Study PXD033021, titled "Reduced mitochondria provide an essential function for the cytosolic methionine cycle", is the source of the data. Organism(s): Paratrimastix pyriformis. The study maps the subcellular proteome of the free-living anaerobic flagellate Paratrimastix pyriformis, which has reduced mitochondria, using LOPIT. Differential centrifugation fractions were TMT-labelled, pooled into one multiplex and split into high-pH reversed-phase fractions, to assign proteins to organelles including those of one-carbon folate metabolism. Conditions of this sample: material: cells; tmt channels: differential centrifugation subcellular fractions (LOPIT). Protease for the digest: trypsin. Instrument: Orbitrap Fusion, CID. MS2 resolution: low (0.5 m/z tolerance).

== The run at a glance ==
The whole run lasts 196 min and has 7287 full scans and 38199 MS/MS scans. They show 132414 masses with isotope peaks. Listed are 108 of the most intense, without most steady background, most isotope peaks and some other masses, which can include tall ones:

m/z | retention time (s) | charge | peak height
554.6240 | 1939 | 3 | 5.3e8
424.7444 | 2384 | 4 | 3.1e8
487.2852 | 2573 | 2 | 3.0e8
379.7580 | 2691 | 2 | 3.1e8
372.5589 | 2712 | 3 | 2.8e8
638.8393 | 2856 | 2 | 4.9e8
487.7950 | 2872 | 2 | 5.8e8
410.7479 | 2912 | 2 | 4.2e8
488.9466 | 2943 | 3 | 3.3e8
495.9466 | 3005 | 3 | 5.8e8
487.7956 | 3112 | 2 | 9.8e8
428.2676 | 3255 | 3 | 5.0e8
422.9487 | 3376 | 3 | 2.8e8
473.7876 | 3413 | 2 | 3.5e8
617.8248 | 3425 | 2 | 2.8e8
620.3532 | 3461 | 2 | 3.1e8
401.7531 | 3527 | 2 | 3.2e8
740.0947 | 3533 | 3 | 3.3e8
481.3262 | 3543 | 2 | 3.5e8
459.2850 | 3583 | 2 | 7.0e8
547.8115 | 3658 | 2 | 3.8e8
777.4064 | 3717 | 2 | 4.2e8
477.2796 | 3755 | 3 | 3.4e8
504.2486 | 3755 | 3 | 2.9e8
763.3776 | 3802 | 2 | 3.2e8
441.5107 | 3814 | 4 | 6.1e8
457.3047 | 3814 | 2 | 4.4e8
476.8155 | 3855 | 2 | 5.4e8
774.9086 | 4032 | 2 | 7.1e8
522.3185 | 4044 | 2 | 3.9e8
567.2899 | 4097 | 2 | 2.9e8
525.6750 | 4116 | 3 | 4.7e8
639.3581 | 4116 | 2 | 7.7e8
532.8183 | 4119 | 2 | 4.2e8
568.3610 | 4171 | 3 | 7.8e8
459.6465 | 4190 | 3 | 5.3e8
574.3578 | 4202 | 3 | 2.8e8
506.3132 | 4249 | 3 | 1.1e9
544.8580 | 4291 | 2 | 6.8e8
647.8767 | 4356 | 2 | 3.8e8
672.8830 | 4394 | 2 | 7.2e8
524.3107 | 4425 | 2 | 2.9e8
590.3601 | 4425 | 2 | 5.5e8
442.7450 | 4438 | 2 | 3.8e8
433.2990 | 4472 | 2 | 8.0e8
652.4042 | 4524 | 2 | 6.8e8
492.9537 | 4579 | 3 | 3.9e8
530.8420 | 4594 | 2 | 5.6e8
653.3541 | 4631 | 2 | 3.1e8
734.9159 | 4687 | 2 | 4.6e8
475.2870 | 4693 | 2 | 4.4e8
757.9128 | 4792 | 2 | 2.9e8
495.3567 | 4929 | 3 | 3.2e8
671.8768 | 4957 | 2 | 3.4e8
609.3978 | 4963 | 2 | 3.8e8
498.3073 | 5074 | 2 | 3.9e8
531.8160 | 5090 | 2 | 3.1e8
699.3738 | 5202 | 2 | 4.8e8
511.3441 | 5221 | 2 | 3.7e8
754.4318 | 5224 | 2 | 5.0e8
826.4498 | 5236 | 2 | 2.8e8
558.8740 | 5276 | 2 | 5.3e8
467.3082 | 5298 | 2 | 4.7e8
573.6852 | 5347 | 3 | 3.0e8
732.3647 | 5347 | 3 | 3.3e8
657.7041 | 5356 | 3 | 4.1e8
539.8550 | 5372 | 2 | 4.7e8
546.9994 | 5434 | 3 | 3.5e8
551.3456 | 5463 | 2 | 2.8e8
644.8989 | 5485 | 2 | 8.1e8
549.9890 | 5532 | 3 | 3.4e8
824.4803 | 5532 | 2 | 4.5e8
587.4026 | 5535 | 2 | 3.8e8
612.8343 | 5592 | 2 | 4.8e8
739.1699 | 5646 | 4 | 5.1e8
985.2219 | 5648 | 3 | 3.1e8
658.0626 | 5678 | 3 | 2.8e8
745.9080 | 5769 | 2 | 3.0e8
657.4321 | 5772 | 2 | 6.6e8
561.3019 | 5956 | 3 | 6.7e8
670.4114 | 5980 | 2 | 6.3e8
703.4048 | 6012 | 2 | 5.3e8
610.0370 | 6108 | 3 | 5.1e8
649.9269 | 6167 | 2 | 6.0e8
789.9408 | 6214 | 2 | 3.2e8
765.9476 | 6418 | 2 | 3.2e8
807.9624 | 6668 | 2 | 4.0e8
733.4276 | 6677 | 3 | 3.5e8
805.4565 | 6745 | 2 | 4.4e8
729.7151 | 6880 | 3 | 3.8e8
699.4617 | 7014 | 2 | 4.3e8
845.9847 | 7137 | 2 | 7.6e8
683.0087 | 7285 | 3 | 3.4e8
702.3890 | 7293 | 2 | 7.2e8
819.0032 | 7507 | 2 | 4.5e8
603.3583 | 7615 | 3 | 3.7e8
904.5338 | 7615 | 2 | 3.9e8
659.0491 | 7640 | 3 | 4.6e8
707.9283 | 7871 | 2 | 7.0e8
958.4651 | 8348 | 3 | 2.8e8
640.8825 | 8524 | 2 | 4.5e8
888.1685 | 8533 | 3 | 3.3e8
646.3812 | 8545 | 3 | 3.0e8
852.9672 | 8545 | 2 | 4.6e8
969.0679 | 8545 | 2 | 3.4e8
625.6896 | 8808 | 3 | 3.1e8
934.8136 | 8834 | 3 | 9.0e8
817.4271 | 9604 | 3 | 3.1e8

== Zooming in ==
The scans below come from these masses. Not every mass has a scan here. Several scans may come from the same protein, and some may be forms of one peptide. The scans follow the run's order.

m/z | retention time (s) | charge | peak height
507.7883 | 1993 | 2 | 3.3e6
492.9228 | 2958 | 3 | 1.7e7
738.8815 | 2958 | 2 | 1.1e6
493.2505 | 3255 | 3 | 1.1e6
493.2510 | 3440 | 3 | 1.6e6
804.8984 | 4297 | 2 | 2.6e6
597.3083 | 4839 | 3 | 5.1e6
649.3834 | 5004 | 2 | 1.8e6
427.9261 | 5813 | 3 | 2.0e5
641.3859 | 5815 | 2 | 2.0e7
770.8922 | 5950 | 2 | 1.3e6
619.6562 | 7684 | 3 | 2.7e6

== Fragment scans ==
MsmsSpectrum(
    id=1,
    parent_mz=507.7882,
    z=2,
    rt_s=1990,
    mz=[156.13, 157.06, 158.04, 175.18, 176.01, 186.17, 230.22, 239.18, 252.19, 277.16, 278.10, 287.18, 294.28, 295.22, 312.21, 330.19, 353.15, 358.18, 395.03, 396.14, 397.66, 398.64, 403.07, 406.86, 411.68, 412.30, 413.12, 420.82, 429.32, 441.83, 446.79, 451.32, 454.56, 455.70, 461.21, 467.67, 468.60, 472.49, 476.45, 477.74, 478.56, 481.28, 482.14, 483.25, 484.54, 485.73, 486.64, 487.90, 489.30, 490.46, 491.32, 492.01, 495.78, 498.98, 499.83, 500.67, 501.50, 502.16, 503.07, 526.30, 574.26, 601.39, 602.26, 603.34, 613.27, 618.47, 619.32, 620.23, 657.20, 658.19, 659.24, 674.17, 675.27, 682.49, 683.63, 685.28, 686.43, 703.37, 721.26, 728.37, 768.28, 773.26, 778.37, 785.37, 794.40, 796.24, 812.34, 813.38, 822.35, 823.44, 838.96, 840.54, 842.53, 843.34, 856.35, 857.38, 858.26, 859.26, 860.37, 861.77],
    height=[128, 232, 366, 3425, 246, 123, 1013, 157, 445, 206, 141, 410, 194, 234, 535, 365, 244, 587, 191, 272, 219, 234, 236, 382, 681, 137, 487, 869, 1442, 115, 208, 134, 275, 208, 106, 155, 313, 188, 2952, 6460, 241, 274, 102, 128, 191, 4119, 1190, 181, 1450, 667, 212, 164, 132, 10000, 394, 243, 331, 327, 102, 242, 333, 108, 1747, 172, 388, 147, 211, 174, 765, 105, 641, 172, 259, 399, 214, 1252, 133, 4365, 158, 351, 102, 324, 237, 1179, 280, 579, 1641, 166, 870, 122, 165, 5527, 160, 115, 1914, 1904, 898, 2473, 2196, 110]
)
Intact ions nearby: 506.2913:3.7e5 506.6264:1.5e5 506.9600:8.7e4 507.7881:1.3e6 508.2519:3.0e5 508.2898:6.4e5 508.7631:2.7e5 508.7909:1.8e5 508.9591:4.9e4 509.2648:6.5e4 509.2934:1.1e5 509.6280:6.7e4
Peak assignments: y1-H2O (157.06); y1 (175.18); b1 (287.18); y2-NH3 (295.22); y2 (312.21); a2 (330.19); b2 (358.18); y3 (413.12); b6^2+ (420.82); b3 (489.30); precursor-H2O^2+ (498.98); y4 (526.30); b4 (602.26); b4 M+1 (603.34); b5-H2O (685.28); b5-H2O M+1 (686.43); b5 (703.37); y6 (728.37); b6-H2O (822.35); b6-H2O M+1 (823.44); b6 (840.54)
Ranked matches:
1. [TMT6plex]-GAMITHR (weak)
2. [TMT6plex]-GAMLTHR (weak)
Mass alone cannot separate the I and L versions.
Protein: Long chain acyl-CoA synthetase 7 (PAPYR_3530, A0ABQ8UMS4)

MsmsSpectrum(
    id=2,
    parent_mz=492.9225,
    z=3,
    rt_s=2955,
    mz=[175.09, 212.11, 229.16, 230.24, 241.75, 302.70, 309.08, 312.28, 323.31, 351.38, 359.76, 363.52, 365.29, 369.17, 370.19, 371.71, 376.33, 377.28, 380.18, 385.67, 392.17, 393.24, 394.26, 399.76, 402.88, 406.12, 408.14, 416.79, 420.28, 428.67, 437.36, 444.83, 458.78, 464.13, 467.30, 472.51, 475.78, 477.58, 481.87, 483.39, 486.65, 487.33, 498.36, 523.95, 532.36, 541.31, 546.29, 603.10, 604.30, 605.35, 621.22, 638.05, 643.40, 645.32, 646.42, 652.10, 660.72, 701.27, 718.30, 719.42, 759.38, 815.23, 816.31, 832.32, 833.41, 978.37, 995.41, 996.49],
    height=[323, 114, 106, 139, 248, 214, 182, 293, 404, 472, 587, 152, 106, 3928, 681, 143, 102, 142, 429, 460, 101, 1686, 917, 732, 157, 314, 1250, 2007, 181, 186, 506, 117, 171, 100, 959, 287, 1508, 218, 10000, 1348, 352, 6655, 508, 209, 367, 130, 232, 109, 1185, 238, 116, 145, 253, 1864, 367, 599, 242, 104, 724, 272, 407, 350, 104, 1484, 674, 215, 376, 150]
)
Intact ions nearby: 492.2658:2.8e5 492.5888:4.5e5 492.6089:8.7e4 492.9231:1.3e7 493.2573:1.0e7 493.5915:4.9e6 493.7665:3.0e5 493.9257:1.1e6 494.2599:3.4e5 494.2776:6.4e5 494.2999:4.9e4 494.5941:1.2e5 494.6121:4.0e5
Peak assignments: y1 (175.09); y4^2+ (241.75); y2 (312.28); y5^2+ (323.31); y3 (369.17); y3 M+1 (370.19); y6^2+ (380.18); b1 (393.24); b5-H2O^2+ or b5-NH3^2+ (408.14); b5^2+ (416.79); y7^2+ (437.36); precursor-H2O^3+ (487.33); b6^2+ (498.36); b3 (604.30); b3 M+1 (605.35); y5 (645.32); y5 M+1 (646.42); b4 (718.30); b4 M+1 (719.42); y6 (759.38); b5 (832.32); b5 M+1 (833.41); b6 (995.41); b6 M+1 (996.49)
Ranked matches:
1. [TMT6plex]-YPNNNYLGHR (very strong)
Protein: Long chain acyl-CoA synthetase 7 (PAPYR_3530, A0ABQ8UMS4)

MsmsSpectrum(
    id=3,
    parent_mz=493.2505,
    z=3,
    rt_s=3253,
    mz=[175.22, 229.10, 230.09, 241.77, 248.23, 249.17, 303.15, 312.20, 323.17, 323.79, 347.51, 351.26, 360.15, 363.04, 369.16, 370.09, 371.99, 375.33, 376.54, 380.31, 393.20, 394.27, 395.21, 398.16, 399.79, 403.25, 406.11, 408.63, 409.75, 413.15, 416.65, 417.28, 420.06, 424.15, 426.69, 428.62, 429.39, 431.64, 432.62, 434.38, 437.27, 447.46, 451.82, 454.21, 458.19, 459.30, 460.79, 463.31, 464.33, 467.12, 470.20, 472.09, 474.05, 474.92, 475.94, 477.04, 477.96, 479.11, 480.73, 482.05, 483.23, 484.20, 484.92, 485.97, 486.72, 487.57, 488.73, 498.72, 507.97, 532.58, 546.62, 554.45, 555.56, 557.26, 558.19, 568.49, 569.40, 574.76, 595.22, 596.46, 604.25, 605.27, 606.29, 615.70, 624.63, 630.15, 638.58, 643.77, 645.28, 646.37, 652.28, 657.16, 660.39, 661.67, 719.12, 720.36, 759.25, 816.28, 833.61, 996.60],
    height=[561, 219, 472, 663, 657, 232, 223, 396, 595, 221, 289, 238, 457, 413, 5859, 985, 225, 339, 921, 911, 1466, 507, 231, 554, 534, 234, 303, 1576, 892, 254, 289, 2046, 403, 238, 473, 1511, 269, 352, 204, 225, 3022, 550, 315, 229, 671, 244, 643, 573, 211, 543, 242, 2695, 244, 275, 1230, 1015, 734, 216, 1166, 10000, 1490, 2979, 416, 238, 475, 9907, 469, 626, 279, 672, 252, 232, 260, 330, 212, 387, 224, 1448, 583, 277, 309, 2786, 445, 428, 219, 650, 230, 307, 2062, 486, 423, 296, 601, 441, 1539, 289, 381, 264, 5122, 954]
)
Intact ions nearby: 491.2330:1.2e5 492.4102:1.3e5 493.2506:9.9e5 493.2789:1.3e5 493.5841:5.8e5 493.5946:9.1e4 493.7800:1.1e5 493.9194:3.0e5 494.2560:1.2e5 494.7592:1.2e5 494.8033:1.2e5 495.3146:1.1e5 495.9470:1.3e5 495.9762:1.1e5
Against scan 2, the neutral mass is about 0.98 Da heavier. Recurring here: scan 2's b1, b5^2+, y1, y2, y3, y5, y6^2+ and y7^2+.
Peak assignments: y1 (175.22); y2 (312.20); y3 (369.16); y3 M+1 (370.09); y6^2+ (380.31); b1 (393.20); b1 M+1 (394.27); b5^2+ (417.28); y7^2+ (437.27); y4 (482.05); y4 M+1 (483.23); precursor-H2O^3+ (487.57); b8-H2O^2+ (574.76); b3 (605.27); b3 M+1 (606.29); y5 (645.28); y5 M+1 (646.37); b4 (719.12); b5 (833.61); b6 (996.60)
Ranked matches:
1. [TMT6plex]-YPN[Deamidated]NNYLGHR (strong)
Protein: Long chain acyl-CoA synthetase 7 (PAPYR_3530, A0ABQ8UMS4)

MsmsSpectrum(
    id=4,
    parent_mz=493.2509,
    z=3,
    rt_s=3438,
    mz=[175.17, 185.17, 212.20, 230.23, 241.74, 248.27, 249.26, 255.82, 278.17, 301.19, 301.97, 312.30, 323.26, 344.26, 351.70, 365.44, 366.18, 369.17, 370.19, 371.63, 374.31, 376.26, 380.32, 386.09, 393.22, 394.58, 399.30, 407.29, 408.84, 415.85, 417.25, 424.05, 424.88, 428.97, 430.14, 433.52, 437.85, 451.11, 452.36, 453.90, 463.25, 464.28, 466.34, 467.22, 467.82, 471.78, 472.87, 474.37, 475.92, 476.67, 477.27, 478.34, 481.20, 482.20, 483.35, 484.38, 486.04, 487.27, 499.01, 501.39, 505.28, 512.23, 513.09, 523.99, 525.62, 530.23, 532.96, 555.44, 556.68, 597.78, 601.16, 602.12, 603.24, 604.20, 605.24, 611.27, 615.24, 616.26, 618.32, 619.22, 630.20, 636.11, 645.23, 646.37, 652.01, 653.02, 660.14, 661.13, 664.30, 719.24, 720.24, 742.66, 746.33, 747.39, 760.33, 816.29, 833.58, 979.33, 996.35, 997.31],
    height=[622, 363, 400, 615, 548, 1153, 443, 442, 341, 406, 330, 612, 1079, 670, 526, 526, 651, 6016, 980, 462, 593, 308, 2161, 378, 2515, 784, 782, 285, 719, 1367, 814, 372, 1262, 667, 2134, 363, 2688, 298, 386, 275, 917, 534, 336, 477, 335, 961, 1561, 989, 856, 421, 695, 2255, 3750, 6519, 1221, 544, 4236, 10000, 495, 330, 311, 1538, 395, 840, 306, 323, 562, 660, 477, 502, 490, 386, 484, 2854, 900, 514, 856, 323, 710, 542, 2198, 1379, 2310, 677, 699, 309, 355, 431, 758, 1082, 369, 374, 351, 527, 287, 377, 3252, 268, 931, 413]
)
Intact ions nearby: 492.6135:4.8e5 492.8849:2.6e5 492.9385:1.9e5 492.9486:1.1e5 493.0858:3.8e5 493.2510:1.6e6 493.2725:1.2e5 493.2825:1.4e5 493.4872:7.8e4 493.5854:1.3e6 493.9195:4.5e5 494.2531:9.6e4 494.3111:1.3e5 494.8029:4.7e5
Same precursor as scan 3, but 3 min later. A modification may sit on another residue here, which would move the fragments between the two sites. Recurring here: scan 3's b1, b4, b5^2+, b6, y3, y4, y5 and y6^2+.
Peak assignments: y5^2+ (323.26); y3 (369.17); y3 M+1 (370.19); y6^2+ (380.32); b1 (393.22); b5^2+ (417.25); y7^2+ (437.85); y4 (482.20); y4 M+1 (483.35); precursor-H2O^3+ (487.27); b3 (604.20); b3 M+1 (605.24); y5 (645.23); y5 M+1 (646.37); b4 (719.24); b4 M+1 (720.24); b6 (996.35); b6 M+1 (997.31)
Ranked matches:
1. [TMT6plex]-YPNN[Deamidated]NYLGHR (moderate)
2. [TMT6plex]-YPNNN[Deamidated]YLGHR (very weak)
3. [TMT6plex]-YPN[Deamidated]NNYLGHR (very weak)
These differ only in where the modification sits.
Protein: Long chain acyl-CoA synthetase 7 (PAPYR_3530, A0ABQ8UMS4)

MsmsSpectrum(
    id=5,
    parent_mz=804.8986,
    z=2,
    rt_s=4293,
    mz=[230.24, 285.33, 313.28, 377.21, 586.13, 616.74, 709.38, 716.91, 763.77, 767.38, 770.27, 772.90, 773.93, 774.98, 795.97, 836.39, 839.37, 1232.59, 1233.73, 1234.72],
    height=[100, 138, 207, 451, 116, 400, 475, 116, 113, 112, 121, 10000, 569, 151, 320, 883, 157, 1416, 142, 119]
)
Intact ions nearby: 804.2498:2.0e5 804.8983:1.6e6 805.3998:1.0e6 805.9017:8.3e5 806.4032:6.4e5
Peak assignments: b1 (377.21); y11^2+ (616.74); precursor-H2O^2+ (795.97); y7 (836.39); y11 (1232.59); y11 M+1 (1233.73)
Ranked matches:
1. [TMT6plex]-M[Oxidation]PPSDFQGEISR (strong)
Protein: Long chain acyl-CoA synthetase 7 (PAPYR_3530, A0ABQ8UMS4)

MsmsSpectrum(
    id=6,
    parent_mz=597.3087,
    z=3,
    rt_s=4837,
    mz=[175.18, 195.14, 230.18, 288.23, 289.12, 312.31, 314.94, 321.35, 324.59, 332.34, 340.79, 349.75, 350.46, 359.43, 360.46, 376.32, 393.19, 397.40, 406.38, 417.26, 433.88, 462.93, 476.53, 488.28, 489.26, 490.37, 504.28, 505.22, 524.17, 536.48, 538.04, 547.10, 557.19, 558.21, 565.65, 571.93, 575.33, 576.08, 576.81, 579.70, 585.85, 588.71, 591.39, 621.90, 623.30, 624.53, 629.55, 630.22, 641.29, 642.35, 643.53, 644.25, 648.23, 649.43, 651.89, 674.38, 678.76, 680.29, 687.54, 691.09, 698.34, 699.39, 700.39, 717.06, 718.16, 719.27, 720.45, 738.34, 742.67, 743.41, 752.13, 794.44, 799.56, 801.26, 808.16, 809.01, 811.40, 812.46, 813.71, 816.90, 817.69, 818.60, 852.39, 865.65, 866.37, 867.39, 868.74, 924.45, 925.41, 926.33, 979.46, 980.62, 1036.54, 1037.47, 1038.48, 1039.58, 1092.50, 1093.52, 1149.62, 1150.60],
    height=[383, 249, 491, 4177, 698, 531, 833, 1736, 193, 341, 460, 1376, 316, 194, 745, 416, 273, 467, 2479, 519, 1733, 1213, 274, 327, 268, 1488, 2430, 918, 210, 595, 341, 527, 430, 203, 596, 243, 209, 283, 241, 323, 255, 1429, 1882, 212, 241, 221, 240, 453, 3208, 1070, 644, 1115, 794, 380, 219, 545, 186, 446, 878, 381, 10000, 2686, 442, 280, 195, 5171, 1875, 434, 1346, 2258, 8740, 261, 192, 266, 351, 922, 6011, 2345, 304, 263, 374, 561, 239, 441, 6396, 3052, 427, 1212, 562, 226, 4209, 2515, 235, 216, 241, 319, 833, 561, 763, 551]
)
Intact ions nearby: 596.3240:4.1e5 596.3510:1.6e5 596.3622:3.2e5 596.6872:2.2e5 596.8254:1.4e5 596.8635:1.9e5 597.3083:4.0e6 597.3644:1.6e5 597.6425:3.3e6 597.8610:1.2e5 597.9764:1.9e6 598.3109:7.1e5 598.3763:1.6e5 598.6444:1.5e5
Peak assignments: y1 (175.18); y2 (288.23); y5^2+ (321.35); y6^2+ (349.75); y7^2+ (406.38); y3 (417.26); b5^2+ (433.88); y8^2+ (462.93); b2 (488.28); b6^2+ (490.37); y4 (504.28); y4 M+1 (505.22); y9^2+ (536.48); y10^2+ (571.93); b8^2+ (575.33); precursor-H2O^3+ (591.39); y5-H2O (623.30); b3-H2O (630.22); y5 (641.29); y5 M+1 (642.35); b9^2+ (644.25); b3 (648.23); y11^2+ (651.89); b10^2+ (687.54); y6 (698.34); y6 M+1 (699.39); b4 (719.27); b4 M+1 (720.45); b11^2+ (752.13); y7 (811.40); y7 M+1 (812.46); b5 (866.37); b5 M+1 (867.39); y8 (924.45); y8 M+1 (925.41); b6 (979.46); b6 M+1 (980.62); b7 (1092.50); b7 M+1 (1093.52); b8 (1149.62); b8 M+1 (1150.60)
Ranked matches:
1. [TMT6plex]-EEC[Carbamidomethyl]AFIIGHSEIR (very strong)
Protein: Long chain acyl-CoA synthetase 7 (PAPYR_3530, A0ABQ8UMS4)

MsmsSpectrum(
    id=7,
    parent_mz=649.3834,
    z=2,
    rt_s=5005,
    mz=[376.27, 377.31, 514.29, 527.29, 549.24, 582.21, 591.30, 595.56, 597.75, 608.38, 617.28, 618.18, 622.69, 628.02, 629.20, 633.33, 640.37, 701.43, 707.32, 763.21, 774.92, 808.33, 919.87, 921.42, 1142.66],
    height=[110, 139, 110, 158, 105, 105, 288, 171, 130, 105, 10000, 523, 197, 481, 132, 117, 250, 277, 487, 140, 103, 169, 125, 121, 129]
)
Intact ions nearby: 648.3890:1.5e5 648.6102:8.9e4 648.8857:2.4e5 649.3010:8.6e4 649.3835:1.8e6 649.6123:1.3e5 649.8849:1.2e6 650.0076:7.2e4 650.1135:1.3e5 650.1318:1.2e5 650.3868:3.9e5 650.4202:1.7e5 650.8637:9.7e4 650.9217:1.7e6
Peak assignments: b3 (591.30); precursor-H2O^2+ (640.37); y4 (707.32)
Ranked matches:
1. [TMT6plex]-M[Oxidation]LTPSFK[TMT6plex] (strong)
Protein: Long chain acyl-CoA synthetase 7 (PAPYR_3530, A0ABQ8UMS4)

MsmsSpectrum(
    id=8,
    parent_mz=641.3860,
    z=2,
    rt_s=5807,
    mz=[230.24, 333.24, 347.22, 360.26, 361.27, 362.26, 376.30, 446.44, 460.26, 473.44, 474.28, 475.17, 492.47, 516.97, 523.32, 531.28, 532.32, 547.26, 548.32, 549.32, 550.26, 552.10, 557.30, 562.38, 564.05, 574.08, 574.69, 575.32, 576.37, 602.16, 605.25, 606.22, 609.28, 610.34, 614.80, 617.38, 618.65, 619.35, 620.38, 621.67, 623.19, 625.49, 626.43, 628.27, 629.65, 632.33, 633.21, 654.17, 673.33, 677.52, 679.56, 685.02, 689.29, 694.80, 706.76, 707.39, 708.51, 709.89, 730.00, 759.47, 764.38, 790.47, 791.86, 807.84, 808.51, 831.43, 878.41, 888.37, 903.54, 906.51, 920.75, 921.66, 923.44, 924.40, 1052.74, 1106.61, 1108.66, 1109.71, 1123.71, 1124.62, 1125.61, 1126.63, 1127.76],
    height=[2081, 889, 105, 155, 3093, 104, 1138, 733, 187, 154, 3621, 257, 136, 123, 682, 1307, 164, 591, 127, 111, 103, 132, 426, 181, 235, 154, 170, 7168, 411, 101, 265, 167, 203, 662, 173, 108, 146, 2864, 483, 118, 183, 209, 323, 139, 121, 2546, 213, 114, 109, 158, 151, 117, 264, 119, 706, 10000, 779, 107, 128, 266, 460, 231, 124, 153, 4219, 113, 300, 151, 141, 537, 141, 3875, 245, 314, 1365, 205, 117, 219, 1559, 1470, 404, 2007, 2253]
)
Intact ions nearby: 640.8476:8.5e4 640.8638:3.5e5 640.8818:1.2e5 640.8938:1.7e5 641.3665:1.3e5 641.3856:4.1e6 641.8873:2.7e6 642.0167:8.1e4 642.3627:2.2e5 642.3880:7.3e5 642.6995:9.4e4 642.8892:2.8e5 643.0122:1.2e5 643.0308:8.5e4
Peak assignments: a1 (333.24); b1 (361.27); b1 M+1 (362.26); y1 (376.30); a2 (446.44); b2 (474.28); b2 M+1 (475.17); y2 (523.32); a3 (547.26); b3-H2O (557.30); b3 (575.32); b3 M+1 (576.37); y3 (610.34); precursor-H2O^2+ (632.33); y4 (707.39); y4 M+1 (708.51); b5 (759.47); y5-H2O (790.47); y5 (808.51); a6 (878.41); b6 (906.51); y6 (921.66)
Ranked matches:
1. [TMT6plex]-MLTPSFK[TMT6plex] (very strong)
Protein: Long chain acyl-CoA synthetase 7 (PAPYR_3530, A0ABQ8UMS4)

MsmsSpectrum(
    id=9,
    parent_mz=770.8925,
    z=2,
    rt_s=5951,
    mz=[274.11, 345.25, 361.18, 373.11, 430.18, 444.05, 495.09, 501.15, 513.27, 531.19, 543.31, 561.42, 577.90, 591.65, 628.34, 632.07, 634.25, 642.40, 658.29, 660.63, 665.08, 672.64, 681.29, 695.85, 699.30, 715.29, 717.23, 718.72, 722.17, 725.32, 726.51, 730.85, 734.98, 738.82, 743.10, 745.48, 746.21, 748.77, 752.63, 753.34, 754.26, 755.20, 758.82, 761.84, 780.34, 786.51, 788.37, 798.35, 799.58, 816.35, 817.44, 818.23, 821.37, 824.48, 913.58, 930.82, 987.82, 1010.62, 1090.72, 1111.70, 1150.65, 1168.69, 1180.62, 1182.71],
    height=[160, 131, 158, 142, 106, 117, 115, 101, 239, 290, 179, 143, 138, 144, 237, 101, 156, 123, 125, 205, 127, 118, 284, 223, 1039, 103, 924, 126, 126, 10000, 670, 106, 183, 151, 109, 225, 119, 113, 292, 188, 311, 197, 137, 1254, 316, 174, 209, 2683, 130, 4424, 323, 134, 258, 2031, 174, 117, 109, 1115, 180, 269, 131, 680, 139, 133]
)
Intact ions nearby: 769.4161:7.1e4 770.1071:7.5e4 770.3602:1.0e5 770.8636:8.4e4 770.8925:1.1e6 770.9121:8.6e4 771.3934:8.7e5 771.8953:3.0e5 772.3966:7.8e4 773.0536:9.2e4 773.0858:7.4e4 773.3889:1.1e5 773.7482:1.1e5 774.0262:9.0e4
Peak assignments: b6-H2O (513.27); b6 (531.19); y6 (628.34); b7-H2O (699.30); b7 (717.23); y7 (725.32); y7 M+1 (726.51); precursor-H2O^2+ (761.84); a8 (788.37); b8-H2O (798.35); b8 (816.35); b8 M+1 (817.44); y8 (824.48); y9 (1010.62); y10 (1111.70); y11 (1168.69)
Ranked matches:
1. TGDVGTWVPGPLGER (very strong)
Protein: Long chain acyl-CoA synthetase 7 (PAPYR_3530, A0ABQ8UMS4)

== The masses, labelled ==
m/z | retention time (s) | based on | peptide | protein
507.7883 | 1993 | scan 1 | [TMT6plex]-GAMITHR (I or L uncertain) | Long chain acyl-CoA synthetase 7 (A0ABQ8UMS4)
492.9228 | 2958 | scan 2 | [TMT6plex]-YPNNNYLGHR | Long chain acyl-CoA synthetase 7 (A0ABQ8UMS4)
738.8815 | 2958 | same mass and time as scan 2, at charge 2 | [TMT6plex]-YPNNNYLGHR | Long chain acyl-CoA synthetase 7 (A0ABQ8UMS4)
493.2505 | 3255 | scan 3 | [TMT6plex]-YPN[Deamidated]NNYLGHR | Long chain acyl-CoA synthetase 7 (A0ABQ8UMS4)
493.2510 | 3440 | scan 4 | [TMT6plex]-YPNN[Deamidated]NYLGHR (site uncertain) | Long chain acyl-CoA synthetase 7 (A0ABQ8UMS4)
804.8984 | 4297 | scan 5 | [TMT6plex]-M[Oxidation]PPSDFQGEISR | Long chain acyl-CoA synthetase 7 (A0ABQ8UMS4)
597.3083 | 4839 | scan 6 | [TMT6plex]-EEC[Carbamidomethyl]AFIIGHSEIR | Long chain acyl-CoA synthetase 7 (A0ABQ8UMS4)
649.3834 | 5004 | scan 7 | [TMT6plex]-M[Oxidation]LTPSFK[TMT6plex] | Long chain acyl-CoA synthetase 7 (A0ABQ8UMS4)
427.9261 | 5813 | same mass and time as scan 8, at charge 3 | [TMT6plex]-MLTPSFK[TMT6plex] | Long chain acyl-CoA synthetase 7 (A0ABQ8UMS4)
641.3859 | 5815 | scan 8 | [TMT6plex]-MLTPSFK[TMT6plex] | Long chain acyl-CoA synthetase 7 (A0ABQ8UMS4)
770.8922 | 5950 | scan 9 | TGDVGTWVPGPLGER | Long chain acyl-CoA synthetase 7 (A0ABQ8UMS4)
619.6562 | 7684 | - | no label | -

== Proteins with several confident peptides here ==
- Scans 1, 2, 3, 4, 5, 6, 7, 8 and 9: 6 peptides of Long chain acyl-CoA synthetase 7 (PAPYR_3530, A0ABQ8UMS4). These scans cover residues 55-64, 139-151, 234-240, 530-544, 627-638 and 691-697 of its 1766 residues.